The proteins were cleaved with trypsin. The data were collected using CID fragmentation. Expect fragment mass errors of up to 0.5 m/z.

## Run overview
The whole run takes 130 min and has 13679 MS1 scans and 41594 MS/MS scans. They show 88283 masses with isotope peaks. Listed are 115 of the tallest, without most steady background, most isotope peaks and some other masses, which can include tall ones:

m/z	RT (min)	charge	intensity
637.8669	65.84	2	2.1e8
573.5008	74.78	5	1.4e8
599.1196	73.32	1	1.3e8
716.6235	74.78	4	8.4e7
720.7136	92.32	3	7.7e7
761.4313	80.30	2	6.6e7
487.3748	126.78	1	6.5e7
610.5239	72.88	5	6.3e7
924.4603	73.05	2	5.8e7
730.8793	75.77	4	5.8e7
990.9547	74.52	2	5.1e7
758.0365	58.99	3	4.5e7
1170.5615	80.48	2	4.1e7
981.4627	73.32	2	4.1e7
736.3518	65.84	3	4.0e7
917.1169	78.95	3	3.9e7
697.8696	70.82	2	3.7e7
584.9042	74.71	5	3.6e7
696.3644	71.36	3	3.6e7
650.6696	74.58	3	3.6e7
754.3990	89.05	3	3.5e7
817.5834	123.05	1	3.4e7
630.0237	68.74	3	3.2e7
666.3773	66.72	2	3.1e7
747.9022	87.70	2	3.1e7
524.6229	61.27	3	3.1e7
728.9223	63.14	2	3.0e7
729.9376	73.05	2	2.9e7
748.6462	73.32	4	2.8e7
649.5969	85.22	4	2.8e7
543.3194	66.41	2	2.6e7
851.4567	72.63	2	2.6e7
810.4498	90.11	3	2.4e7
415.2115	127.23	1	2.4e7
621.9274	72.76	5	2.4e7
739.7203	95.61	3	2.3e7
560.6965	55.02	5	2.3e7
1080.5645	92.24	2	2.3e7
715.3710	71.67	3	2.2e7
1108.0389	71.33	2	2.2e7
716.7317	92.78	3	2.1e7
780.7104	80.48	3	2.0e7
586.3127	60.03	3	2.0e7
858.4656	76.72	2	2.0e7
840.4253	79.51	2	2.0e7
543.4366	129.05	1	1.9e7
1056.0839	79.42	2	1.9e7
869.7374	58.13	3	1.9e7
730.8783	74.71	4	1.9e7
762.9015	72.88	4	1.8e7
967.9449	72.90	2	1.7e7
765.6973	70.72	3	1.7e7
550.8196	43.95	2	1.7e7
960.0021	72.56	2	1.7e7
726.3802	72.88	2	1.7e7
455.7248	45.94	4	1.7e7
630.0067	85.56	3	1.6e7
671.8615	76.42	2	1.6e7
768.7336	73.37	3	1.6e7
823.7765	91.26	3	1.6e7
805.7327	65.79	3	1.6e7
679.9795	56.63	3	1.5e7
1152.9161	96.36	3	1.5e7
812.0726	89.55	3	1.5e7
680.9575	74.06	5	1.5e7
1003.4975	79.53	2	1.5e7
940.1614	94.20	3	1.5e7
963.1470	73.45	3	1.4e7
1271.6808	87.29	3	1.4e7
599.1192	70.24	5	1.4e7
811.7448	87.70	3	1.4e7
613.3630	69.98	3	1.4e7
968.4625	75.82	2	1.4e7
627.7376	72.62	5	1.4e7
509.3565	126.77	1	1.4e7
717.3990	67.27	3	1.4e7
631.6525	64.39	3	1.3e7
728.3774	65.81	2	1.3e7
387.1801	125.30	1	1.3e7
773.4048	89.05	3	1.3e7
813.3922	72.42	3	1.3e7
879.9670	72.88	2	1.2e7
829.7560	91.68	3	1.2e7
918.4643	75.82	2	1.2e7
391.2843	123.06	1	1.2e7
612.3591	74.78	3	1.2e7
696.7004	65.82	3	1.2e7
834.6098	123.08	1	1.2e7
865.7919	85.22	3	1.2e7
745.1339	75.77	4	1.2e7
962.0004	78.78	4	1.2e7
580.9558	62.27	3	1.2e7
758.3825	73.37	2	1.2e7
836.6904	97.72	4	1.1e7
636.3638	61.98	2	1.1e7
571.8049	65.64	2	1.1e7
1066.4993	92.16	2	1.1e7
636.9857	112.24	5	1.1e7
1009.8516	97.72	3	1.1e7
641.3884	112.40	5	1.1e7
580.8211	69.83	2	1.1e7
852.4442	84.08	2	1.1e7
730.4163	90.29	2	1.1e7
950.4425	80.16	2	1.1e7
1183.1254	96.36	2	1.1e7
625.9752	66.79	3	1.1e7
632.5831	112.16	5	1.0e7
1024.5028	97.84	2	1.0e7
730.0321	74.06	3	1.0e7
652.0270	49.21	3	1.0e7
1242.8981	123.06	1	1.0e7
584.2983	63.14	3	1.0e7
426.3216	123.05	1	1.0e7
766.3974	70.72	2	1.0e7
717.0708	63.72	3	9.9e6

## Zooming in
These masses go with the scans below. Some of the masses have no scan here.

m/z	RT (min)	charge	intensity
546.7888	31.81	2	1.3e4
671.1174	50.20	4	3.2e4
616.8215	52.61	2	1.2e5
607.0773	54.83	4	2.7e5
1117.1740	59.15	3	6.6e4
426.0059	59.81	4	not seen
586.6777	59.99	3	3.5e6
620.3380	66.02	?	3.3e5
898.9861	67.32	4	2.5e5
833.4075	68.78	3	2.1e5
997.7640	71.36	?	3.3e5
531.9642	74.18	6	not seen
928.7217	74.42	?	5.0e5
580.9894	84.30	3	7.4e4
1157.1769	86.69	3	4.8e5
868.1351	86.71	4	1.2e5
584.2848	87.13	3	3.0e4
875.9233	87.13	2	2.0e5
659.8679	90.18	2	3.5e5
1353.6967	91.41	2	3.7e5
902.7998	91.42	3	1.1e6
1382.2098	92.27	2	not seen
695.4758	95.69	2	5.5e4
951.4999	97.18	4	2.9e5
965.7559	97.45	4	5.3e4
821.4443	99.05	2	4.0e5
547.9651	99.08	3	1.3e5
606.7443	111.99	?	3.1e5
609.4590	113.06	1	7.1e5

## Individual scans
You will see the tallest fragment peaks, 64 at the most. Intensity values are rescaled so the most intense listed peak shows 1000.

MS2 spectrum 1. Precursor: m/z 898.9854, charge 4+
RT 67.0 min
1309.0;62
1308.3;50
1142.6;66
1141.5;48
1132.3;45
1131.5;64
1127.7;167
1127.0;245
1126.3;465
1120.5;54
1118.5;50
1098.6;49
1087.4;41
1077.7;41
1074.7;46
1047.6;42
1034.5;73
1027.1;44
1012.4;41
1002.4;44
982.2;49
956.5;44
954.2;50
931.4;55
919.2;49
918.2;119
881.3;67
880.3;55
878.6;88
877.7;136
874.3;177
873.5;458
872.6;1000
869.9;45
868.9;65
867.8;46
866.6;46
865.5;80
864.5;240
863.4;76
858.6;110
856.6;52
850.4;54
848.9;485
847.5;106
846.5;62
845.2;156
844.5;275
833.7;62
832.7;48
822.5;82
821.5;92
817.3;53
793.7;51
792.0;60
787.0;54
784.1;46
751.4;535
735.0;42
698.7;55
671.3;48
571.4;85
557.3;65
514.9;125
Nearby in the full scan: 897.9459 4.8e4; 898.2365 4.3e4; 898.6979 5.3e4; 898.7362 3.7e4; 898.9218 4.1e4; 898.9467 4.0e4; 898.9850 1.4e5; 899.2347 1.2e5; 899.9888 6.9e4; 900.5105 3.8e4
Peak labels: 571.4 (b6-H2O) | 751.4 (y20^3) | 821.5 (y22^3) | 872.6 (y24^3) | 918.2 (y16^2) | 1027.1 (y18^2) | 1074.7 (b11) | 1077.7 (y19^2) | 1126.3 (y20^2) | 1127.0 (b23^2) | 1308.3 (y24^2)
Proposed peptide: LSPPPPPPPPPGPLPTFAPVINAEPQRPLEQESK with an M+1 precursor
Posterior probability: 0.30

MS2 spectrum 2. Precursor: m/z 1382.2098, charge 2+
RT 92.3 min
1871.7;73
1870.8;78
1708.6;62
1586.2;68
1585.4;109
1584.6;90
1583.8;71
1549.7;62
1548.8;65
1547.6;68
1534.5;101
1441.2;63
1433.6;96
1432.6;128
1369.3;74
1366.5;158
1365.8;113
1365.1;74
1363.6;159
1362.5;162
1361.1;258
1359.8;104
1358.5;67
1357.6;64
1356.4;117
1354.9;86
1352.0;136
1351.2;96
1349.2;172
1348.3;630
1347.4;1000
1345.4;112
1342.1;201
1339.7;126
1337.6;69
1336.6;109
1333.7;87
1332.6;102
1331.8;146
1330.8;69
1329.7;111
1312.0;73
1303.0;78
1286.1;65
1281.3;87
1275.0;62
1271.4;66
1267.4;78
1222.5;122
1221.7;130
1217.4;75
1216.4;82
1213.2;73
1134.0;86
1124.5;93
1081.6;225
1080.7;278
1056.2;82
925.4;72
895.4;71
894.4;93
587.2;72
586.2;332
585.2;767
Peak labels: 585.2 (y5) | 586.2 (y5 iso1) | 894.4 (y8) | 925.4 (b8-H2O) | 1124.5 (y10) | 1216.4 (b10) | 1217.4 (b10 iso1) | 1221.7 (y11) | 1222.5 (y11 iso1) | 1331.8 (b11) | 1332.6 (b11 iso1) | 1432.6 (y13) | 1433.6 (y13 iso1) | 1547.6 (y14)
Proposed peptide: [Carbamidomethyl]-VLLSIC[Carbamidomethyl]SLLC[Carbamidomethyl]DPNPDDPLVPEIAR
Posterior probability: 0.35

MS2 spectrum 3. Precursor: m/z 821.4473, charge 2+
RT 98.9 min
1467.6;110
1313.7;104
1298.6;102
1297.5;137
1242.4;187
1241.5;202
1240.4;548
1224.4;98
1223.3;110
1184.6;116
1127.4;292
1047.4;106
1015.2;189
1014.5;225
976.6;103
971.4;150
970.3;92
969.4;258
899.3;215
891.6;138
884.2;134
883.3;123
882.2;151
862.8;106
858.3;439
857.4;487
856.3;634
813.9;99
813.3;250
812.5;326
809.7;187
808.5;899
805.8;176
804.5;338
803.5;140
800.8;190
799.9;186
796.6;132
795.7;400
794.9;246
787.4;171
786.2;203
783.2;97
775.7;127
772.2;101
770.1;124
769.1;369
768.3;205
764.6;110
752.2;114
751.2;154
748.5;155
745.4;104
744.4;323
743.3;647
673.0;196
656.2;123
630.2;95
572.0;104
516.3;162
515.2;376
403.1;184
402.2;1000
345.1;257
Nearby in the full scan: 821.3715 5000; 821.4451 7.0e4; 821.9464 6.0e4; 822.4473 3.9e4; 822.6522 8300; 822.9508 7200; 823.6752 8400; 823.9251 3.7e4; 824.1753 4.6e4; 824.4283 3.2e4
Peak labels: 345.1 (y3) | 402.2 (y4) | 403.1 (y4 iso1) | 515.2 (y5) | 516.3 (y5 iso1) | 572.0 (b5) | 673.0 (b6) | 743.3 (y7) | 744.4 (y7 iso1) | 764.6 (y14^2) | 768.3 (b7-H2O) | 786.2 (b7) | 812.5 (precursor-H2O^2) | 856.3 (y8) | 882.2 (b8-NH3) | 899.3 (b8) | 969.4 (y9) | 970.3 (y9 iso1) | 1127.4 (b10) | 1184.6 (y11) | 1240.4 (b11) | 1241.5 (b11 iso1) | 1297.5 (b12) | 1298.6 (b12 iso1) | 1313.7 (y12) | 1467.6 (b14)
Proposed peptide: [Carbamidomethyl]-GDVENTILDILGGLR
Posterior probability: 0.85

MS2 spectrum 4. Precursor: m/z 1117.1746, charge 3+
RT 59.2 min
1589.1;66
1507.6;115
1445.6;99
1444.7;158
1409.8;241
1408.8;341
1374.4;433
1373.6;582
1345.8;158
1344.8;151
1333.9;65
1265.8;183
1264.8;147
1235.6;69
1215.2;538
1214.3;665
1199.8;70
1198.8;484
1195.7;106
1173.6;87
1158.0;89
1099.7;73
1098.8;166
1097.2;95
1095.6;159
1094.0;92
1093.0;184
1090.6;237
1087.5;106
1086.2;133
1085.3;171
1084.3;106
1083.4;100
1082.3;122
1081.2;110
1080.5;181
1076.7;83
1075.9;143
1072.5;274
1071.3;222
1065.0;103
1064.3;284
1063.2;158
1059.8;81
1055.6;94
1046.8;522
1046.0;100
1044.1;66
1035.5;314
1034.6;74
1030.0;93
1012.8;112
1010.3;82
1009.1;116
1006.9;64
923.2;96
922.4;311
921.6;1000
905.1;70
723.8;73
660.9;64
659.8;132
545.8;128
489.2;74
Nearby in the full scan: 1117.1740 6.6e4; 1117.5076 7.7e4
Peak labels: 489.2 (y8^2) | 545.8 (y9^2) | 659.8 (y11^2) | 723.8 (y12^2) | 921.6 (y16^2) | 1006.9 (y18^2) | 1035.5 (y19^2) | 1072.5 (y9-H2O) | 1090.6 (y9) | 1214.3 (y22^2) | 1235.6 (b25-H2O^2) | 1373.6 (y25^2) | 1408.8 (b28^2) | 1444.7 (y27^2) | 1507.6 (b16)
Proposed peptide: ASSDTAAGC[Carbamidomethyl]TPC[Carbamidomethyl]TGGLPAN[Deamidated]IQLDIDGDRETER
Posterior probability: 0.55
Not ruled out: ASSDTAAGC[Carbamidomethyl]TPC[Carbamidomethyl]TGGLPANIQ[Deamidated]LDIDGDRETER, probability 0.15; ASSDTAAGC[Carbamidomethyl]TPC[Carbamidomethyl]TGGLPANIQLDIDGDRETER with an M+1 precursor, probability 0.10

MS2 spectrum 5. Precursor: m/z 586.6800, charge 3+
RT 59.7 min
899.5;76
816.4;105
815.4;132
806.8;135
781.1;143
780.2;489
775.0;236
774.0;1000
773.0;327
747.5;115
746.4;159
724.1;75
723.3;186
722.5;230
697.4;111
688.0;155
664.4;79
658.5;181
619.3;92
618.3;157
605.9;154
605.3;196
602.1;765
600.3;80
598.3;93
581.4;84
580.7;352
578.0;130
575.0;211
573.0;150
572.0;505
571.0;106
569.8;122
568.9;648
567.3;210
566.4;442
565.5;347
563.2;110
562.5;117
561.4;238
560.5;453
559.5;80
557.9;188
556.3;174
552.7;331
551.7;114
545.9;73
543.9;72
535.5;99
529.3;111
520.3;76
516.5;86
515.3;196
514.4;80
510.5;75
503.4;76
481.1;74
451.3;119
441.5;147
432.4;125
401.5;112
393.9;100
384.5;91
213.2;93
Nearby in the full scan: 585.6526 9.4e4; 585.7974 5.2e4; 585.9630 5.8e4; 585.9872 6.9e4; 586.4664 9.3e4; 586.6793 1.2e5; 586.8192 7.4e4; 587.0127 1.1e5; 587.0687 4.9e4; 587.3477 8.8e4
Peak labels: 481.1 (y8^2) | 503.4 (y4) | 598.3 (b5) | 618.3 (y5) | 688.0 (y12^2) | 697.4 (b6) | 746.4 (y6) | 806.8 (b14^2) | 899.5 (b8)
Proposed peptide: [Carbamidomethyl]-GLRTIVTTLQDSIRK
Posterior probability: 0.65

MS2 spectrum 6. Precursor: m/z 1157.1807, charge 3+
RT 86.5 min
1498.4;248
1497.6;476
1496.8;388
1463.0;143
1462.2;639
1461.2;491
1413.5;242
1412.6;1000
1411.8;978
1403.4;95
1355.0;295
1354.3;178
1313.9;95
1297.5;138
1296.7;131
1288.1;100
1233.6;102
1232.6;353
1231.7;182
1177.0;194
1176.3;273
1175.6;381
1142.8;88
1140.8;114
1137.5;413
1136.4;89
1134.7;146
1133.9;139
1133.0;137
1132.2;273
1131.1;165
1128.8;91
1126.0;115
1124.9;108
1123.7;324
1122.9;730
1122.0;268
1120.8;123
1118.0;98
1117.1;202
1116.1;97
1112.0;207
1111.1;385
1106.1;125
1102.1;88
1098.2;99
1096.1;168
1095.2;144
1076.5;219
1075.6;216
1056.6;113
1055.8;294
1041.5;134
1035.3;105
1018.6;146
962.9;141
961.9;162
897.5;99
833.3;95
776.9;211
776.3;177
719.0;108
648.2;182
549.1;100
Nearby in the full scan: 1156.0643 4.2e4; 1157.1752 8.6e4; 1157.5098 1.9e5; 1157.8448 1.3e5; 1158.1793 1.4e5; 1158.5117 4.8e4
Peak labels: 549.1 (b5) | 648.2 (b6) | 719.0 (y12^2) | 897.5 (y15^2) | 961.9 (y16^2) | 1018.6 (y17^2) | 1075.6 (y18^2) | 1111.1 (y19^2) | 1175.6 (y20^2) | 1296.7 (y22^2 or b23^2) | 1354.3 (y23^2) | 1411.8 (y24^2) | 1461.2 (y25^2) | 1496.8 (y26^2 or b27^2)
Proposed peptide: ADYQAVDDEIEANIEEIDANEEDIDDGFRR
Posterior probability: 0.99

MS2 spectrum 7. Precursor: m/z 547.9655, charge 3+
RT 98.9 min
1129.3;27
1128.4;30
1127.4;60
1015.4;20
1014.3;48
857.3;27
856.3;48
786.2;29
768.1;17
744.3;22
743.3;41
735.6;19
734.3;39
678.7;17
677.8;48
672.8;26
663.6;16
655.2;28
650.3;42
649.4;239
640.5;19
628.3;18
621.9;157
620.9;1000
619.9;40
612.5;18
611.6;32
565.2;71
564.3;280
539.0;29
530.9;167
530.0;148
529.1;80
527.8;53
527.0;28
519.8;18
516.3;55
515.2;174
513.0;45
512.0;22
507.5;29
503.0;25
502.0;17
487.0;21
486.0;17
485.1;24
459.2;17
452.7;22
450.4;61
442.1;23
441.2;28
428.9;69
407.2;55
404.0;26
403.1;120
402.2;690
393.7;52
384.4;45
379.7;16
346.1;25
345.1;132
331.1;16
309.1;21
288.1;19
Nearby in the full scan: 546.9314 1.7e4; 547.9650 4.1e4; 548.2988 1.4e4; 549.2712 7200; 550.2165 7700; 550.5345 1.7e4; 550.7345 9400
Peak labels: no ion series assigned
Proposed peptide: unassigned

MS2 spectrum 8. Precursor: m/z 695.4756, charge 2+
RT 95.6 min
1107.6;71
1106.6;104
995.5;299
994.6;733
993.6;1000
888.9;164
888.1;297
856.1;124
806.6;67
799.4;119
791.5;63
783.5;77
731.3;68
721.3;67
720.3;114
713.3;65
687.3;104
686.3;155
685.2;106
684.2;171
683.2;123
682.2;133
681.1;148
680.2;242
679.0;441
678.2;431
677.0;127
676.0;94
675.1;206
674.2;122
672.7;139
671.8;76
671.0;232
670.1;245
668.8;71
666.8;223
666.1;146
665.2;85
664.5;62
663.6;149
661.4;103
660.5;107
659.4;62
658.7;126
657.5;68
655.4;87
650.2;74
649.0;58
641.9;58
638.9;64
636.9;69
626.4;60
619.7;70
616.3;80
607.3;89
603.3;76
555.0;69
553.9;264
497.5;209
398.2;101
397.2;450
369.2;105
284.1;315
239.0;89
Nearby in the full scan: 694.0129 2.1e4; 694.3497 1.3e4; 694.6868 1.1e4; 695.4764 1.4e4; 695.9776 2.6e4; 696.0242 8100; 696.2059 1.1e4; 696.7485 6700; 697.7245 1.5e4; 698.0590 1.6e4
Peak labels: 284.1 (b3) | 369.2 (a4) | 397.2 (b4) | 398.2 (b4 iso1) | 497.5 (y9^2) | 553.9 (y10^2) | 603.3 (y11^2) | 607.3 (b6) | 670.1 (y6) | 686.3 (precursor-H2O^2) | 720.3 (b7) | 721.3 (b7 iso1) | 783.5 (y7) | 799.4 (b8-H2O) | 993.6 (y9) | 994.6 (y9 iso1) | 1106.6 (y10) | 1107.6 (y10 iso1)
Proposed peptide: ALVLPLLPLLLSK
Posterior probability: 0.90

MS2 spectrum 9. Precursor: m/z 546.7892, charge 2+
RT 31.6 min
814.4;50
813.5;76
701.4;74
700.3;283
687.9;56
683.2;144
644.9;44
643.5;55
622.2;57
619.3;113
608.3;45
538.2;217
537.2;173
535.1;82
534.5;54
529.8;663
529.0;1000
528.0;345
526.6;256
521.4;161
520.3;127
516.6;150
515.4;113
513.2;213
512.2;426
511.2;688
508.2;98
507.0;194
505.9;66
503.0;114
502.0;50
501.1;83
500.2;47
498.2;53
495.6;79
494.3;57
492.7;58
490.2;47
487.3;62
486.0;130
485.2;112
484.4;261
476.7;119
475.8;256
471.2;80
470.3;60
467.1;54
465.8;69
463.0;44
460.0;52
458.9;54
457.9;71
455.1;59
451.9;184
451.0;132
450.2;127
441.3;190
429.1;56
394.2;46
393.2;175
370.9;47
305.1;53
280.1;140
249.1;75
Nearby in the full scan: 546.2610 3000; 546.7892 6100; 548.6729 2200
Peak labels: 280.1 (b3) | 393.2 (b4) | 394.2 (b4 iso1) | 450.2 (b5) | 475.8 (y8^2) | 511.2 (y9^2) | 521.4 (b6) | 700.3 (y6) | 701.4 (y6 iso1) | 813.5 (y7) | 814.4 (y7 iso1)
Proposed peptide: AAHLGANPWR
Posterior probability: 0.99

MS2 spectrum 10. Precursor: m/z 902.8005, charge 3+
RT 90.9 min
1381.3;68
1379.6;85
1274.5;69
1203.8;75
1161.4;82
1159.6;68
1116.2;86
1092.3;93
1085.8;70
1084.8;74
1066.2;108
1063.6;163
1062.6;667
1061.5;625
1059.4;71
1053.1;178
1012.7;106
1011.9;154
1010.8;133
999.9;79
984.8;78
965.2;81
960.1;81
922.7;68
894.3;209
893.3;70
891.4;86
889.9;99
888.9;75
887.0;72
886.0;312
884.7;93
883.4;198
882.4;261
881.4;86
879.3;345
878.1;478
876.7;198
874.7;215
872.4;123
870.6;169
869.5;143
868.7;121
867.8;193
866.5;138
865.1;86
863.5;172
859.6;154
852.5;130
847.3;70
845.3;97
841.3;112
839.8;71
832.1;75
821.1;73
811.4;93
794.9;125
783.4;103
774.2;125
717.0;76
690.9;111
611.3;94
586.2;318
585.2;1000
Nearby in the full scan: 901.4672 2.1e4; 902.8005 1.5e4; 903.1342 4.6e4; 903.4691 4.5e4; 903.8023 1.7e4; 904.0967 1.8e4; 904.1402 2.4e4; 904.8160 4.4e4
Peak labels: 585.2 (y5) | 586.2 (y5 iso1) | 611.3 (y11^2) | 717.0 (y13^2) | 1011.9 (b18^2) | 1061.5 (b19^2) | 1159.6 (b10) | 1274.5 (b11)
Proposed peptide: VLLSIC[Carbamidomethyl]SLLC[Carbamidomethyl]DPNPDDPLVPEIAR
Posterior probability: 0.90

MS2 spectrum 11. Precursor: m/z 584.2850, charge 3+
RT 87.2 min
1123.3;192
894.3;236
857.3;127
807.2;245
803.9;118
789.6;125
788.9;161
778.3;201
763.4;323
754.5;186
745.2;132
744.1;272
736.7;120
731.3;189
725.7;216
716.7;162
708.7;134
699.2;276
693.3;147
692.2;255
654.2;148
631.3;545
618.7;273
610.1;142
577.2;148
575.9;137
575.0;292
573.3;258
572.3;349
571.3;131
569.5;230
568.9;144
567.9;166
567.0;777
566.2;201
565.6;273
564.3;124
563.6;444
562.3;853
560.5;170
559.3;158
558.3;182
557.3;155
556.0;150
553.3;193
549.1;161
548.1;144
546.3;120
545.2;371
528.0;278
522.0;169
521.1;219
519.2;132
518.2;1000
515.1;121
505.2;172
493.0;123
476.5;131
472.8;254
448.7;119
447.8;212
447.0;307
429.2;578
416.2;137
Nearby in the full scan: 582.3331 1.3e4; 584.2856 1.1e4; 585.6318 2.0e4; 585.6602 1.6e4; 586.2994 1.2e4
Peak labels: 416.2 (y3) | 429.2 (b8^2) | 472.8 (b9^2) | 515.1 (b4) | 545.2 (y4) | 546.3 (y4 iso1) | 618.7 (y11^2) | 692.2 (y5) | 693.3 (y5 iso1) | 725.7 (y13^2) | 744.1 (b7) | 745.2 (b7 iso1) | 788.9 (b14^2) | 807.2 (y6) | 857.3 (b8) | 894.3 (y7)
Proposed peptide: NWDVSAALSDFEQLR
Posterior probability: 0.99

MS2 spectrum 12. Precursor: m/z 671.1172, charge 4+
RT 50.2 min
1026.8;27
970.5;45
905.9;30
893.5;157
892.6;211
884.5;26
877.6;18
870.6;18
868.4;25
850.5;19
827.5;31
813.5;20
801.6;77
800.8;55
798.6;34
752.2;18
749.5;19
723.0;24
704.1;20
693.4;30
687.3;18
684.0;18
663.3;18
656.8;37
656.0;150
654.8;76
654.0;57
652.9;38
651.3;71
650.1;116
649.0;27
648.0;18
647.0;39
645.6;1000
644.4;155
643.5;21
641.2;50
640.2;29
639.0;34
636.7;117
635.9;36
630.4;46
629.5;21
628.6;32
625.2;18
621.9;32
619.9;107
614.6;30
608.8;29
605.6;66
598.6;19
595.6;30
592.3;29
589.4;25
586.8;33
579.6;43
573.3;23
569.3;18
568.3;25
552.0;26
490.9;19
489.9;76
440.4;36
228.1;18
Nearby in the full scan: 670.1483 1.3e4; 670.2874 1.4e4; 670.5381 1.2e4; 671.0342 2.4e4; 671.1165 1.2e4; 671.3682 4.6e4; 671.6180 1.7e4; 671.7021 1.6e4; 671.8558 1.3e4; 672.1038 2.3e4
Peak labels: no ion series assigned
Proposed peptide: unidentified

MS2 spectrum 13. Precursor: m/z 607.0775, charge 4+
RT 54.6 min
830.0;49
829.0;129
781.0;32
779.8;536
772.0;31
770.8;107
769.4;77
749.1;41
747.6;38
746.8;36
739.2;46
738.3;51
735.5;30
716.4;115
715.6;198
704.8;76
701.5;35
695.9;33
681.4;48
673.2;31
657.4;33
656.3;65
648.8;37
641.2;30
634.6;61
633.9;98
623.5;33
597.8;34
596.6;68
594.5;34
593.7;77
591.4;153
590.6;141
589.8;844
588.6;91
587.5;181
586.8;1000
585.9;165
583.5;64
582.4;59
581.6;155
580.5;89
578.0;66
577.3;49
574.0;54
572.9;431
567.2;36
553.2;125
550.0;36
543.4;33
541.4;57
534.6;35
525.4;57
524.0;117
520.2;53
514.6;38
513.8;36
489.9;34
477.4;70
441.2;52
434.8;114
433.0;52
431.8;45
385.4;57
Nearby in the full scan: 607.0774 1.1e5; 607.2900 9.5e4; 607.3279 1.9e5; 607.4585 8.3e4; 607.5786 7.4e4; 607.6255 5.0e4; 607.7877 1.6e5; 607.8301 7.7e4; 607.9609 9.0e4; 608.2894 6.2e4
Peak labels: no ion series assigned
Proposed peptide: unidentified

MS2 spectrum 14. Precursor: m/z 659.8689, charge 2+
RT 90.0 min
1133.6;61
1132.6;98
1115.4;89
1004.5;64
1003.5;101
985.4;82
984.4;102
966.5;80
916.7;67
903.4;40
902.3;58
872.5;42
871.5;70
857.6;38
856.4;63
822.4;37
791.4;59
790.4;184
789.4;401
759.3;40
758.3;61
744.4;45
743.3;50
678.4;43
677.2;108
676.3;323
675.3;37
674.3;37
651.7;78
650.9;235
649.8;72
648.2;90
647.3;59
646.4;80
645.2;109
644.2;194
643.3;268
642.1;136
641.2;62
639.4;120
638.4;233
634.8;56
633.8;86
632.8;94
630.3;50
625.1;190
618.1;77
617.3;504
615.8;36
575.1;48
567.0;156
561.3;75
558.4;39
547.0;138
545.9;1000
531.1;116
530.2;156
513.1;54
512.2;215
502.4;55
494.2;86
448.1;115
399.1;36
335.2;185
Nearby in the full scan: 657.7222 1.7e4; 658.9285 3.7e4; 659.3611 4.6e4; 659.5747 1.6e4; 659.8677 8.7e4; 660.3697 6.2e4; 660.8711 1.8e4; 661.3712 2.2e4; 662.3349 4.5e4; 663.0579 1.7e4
Peak labels: 335.2 (y2) | 399.1 (b4-H2O) | 448.1 (y3) | 512.2 (b5-H2O) | 513.1 (b5-H2O iso1) | 530.2 (b5) | 561.3 (y4) | 567.0 (y9^2) | 643.3 (b6) | 650.9 (precursor-H2O^2) | 676.3 (y5) | 677.2 (y5 iso1) | 758.3 (b7) | 789.4 (y6) | 790.4 (y6 iso1) | 871.5 (b8) | 872.5 (b8 iso1) | 966.5 (b9-H2O) | 984.4 (b9) | 1003.5 (y8) | 1004.5 (y8 iso1) | 1132.6 (y9) | 1133.6 (y9 iso1)
Proposed peptide: SVETLLDLIM[Carbamidomethyl]K
Posterior probability: 0.65
Not ruled out: SVETLLDLIMK[Carbamidomethyl], probability 0.10

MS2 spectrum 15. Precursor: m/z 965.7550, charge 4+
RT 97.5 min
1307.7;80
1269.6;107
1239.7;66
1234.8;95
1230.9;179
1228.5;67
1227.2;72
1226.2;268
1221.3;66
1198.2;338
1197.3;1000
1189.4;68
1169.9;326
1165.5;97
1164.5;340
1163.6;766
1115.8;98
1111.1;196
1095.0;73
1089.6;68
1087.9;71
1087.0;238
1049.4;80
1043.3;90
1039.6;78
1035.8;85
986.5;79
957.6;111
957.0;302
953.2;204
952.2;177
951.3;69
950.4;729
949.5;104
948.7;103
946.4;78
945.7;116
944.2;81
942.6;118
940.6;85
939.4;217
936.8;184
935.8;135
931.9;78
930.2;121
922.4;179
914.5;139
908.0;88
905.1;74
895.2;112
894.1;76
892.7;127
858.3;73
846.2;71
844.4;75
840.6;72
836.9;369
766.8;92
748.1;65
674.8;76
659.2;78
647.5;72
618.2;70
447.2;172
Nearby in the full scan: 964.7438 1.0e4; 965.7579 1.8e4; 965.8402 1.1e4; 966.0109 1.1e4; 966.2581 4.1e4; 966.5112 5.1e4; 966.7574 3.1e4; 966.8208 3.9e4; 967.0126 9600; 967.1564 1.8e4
Peak labels: no ion series assigned
Proposed peptide: none found

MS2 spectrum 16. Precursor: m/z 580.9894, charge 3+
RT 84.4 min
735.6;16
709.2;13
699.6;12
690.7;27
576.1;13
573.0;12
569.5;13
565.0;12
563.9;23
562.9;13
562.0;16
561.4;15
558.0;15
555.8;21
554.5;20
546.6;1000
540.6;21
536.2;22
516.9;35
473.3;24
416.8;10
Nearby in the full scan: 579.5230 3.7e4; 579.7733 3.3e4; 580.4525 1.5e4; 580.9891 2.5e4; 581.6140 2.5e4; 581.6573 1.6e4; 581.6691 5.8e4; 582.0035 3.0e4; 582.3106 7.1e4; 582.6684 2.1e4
Peak labels: 473.3 (b8^2) | 516.9 (b9^2) | 536.2 (b10-H2O^2)
Proposed peptide: [Carbamidomethyl]-TLFSNIVLSGGSTLFK
Posterior probability: 0.35

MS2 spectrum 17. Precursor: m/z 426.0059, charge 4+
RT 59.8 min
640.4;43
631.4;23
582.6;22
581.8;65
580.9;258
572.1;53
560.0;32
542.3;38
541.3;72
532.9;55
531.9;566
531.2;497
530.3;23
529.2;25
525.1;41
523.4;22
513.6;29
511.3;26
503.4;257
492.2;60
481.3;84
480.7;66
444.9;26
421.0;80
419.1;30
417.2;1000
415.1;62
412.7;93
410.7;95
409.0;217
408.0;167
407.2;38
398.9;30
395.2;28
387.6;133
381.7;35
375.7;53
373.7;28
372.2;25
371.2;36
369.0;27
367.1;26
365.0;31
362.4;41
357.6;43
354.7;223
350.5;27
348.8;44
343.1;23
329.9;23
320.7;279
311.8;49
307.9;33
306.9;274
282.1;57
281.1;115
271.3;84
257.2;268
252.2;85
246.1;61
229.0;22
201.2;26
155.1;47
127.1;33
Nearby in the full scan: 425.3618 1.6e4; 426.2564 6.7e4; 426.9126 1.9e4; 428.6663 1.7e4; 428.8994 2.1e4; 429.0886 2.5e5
Peak labels: 252.2 (y4^2) | 271.3 (b5^2) | 320.7 (b6^2) | 354.7 (y9^3) | 412.7 (b8-H2O^2) | 503.4 (y4) | 531.2 (y9^2) | 541.3 (b5) | 580.9 (y10^2) | 640.4 (b6)
Proposed peptide: GLRTIVTTLQDSIRK
Posterior probability: 0.99

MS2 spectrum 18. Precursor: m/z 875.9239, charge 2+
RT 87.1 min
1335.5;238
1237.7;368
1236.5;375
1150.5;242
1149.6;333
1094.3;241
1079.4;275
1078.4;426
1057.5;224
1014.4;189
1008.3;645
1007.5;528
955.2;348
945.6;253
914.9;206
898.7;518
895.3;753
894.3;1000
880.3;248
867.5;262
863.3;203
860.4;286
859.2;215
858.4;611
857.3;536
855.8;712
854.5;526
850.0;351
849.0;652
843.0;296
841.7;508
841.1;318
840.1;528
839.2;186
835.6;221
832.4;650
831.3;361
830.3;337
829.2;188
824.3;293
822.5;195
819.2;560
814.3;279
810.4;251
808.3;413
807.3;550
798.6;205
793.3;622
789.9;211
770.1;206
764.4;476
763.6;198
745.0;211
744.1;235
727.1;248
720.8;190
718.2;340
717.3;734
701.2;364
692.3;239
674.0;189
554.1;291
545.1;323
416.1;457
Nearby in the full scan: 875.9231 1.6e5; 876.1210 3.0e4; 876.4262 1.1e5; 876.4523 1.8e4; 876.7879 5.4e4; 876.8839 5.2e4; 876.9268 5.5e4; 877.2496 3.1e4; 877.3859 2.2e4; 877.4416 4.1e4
Same neutral mass as scan 11, at another charge and at about the same time. Shared peaks include scan 11's b7, b8, y4, y5, y6 and y7.
Peak labels: 416.1 (y3 or b3) | 545.1 (y4) | 692.3 (y5) | 727.1 (b7-NH3) | 744.1 (b7) | 807.3 (y6) | 857.3 (b8) | 894.3 (y7) | 1007.5 (y8) | 1078.4 (y9) | 1079.4 (y9 iso1) | 1149.6 (y10) | 1150.5 (y10 iso1) | 1236.5 (y11) | 1237.7 (y11 iso1) | 1335.5 (y12)
Proposed peptide: NWDVSAALSDFEQLR
Posterior probability: 0.99

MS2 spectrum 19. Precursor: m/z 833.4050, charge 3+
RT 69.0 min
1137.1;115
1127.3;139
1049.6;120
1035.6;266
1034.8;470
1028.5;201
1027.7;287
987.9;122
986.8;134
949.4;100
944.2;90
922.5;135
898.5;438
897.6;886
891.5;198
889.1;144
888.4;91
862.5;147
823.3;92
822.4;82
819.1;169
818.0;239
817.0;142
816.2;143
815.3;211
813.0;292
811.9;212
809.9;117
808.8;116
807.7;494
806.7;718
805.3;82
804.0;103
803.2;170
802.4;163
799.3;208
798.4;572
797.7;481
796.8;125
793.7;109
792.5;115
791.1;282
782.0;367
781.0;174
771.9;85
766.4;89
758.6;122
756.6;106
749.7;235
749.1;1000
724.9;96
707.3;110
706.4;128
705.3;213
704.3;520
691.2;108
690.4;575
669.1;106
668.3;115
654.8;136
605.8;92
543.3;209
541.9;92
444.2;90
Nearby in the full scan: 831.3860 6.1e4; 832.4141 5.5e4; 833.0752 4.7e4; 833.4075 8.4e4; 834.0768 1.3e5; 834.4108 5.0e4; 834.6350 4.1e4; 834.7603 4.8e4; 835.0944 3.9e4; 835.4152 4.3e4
Peak labels: no ion series assigned
Proposed peptide: no confident match

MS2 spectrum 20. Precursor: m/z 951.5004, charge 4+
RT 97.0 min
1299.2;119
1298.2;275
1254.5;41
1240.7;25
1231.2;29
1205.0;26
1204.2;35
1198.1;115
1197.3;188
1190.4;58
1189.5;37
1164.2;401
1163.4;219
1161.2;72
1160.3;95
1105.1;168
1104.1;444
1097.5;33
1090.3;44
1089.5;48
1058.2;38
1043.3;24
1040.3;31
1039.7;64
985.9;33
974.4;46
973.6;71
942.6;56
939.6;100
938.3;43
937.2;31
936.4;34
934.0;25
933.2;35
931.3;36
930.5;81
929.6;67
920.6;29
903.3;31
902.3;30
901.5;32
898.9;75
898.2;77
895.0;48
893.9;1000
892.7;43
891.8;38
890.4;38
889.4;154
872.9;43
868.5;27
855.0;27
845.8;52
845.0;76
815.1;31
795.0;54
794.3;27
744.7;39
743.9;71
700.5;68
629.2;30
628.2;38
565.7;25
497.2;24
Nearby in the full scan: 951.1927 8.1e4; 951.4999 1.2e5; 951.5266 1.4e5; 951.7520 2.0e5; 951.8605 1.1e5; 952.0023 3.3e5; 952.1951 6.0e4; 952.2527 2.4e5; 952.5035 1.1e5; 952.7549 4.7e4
Peak labels: 868.5 (y8-H2O) | 930.5 (y17^2) | 1058.2 (b20^2) | 1089.5 (y20^2) | 1163.4 (y32^3) | 1197.3 (y33^3)
Proposed peptide: LTTPTYGDLNHLVSLTMSGITTSLRFPGQLNADLR
Posterior probability: 0.90

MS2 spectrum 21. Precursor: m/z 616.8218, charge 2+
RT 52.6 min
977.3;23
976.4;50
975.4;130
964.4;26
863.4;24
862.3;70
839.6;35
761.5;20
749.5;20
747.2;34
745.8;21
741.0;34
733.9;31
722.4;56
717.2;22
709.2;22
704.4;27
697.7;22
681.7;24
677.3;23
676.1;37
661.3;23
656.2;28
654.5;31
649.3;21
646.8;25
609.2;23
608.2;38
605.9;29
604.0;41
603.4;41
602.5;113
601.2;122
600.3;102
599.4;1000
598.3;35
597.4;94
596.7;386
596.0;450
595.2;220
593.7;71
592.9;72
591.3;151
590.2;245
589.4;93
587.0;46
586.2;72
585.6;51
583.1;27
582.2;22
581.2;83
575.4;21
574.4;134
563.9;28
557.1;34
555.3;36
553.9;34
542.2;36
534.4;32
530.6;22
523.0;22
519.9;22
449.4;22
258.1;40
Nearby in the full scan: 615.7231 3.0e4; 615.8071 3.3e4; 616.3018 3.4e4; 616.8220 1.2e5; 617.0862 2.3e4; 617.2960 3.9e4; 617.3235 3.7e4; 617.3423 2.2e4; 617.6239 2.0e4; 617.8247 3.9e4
Peak labels: 258.1 (b2) | 557.1 (b5) | 589.4 (y5) | 862.3 (y8) | 863.4 (y8 iso1) | 975.4 (y9) | 976.4 (y9 iso1)
Proposed peptide: [Carbamidomethyl]-SLLDASEEAIK
Posterior probability: 0.35

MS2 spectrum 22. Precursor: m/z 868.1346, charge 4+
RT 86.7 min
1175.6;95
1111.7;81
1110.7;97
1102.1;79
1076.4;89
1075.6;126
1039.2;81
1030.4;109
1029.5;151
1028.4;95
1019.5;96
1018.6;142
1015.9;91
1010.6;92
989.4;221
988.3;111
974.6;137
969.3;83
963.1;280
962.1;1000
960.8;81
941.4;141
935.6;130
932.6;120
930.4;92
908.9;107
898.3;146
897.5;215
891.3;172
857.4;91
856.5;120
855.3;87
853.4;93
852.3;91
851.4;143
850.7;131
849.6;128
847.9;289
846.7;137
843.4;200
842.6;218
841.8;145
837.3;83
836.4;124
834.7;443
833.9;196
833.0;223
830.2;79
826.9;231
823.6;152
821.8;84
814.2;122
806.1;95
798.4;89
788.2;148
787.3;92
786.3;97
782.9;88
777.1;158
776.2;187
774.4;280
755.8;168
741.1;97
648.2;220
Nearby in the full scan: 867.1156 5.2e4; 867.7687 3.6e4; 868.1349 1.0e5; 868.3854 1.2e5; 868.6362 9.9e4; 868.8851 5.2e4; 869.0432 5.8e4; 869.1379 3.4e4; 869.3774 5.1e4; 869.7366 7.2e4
The same neutral mass as scan 6, at another charge and at about the same time. Shared peaks include that scan's b6, y16^2, y17^2, y18^2 and y20^2.
Peak labels: 648.2 (b6) | 962.1 (y16^2) | 1018.6 (y17^2) | 1075.6 (y18^2) | 1102.1 (y19-H2O^2) | 1175.6 (y20^2)
Proposed peptide: ADYQAVDDEIEANIEEIDANEEDIDDGFRR
Posterior probability: 0.90

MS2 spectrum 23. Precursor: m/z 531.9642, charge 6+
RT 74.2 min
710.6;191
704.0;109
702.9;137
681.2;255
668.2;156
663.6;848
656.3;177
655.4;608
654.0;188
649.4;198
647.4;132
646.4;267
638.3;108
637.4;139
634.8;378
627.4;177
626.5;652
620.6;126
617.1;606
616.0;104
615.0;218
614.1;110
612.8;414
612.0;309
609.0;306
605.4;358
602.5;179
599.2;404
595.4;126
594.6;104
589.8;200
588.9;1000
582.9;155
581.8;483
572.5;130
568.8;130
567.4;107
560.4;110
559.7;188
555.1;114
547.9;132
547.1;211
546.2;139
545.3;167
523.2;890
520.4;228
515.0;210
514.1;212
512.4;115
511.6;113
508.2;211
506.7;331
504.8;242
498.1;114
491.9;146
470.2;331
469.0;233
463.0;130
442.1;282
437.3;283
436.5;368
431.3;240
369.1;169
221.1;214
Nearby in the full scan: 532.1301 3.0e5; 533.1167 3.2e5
Peak labels: 588.9 (y16^3) | 612.0 (b12^2) | 626.5 (y17^3) | 655.4 (b13^2 or y18^3)
Proposed peptide: GASIAHC[Carbamidomethyl]PNSNLSLSSGLLNVLEVLKHKVK with an M+1 precursor
Posterior probability: 0.45

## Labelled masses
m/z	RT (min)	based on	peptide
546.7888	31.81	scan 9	AAHLGANPWR
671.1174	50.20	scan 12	no label
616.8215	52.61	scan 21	[Carbamidomethyl]-SLLDASEEAIK (only a guess)
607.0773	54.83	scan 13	no label
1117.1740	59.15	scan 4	ASSDTAAGC[Carbamidomethyl]TPC[Carbamidomethyl]TGGLPAN[Deamidated]IQLDIDGDRETER (uncertain)
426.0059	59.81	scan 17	GLRTIVTTLQDSIRK
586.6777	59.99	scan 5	[Carbamidomethyl]-GLRTIVTTLQDSIRK (uncertain)
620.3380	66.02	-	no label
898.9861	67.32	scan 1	LSPPPPPPPPPGPLPTFAPVINAEPQRPLEQESK with an M+1 precursor (only a guess)
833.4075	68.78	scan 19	no label
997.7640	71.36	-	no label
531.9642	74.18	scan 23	GASIAHC[Carbamidomethyl]PNSNLSLSSGLLNVLEVLKHKVK with an M+1 precursor (only a guess)
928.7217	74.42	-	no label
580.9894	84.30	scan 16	[Carbamidomethyl]-TLFSNIVLSGGSTLFK (only a guess)
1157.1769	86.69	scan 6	ADYQAVDDEIEANIEEIDANEEDIDDGFRR
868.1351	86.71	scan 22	ADYQAVDDEIEANIEEIDANEEDIDDGFRR
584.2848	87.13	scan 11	NWDVSAALSDFEQLR
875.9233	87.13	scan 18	NWDVSAALSDFEQLR
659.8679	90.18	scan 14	SVETLLDLIM[Carbamidomethyl]K (uncertain)
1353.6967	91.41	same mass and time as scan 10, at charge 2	VLLSIC[Carbamidomethyl]SLLC[Carbamidomethyl]DPNPDDPLVPEIAR
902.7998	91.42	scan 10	VLLSIC[Carbamidomethyl]SLLC[Carbamidomethyl]DPNPDDPLVPEIAR
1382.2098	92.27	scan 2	[Carbamidomethyl]-VLLSIC[Carbamidomethyl]SLLC[Carbamidomethyl]DPNPDDPLVPEIAR (only a guess)
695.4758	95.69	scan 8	ALVLPLLPLLLSK
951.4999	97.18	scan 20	LTTPTYGDLNHLVSLTMSGITTSLRFPGQLNADLR
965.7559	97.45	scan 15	no label
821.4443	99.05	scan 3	[Carbamidomethyl]-GDVENTILDILGGLR
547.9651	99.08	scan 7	no label
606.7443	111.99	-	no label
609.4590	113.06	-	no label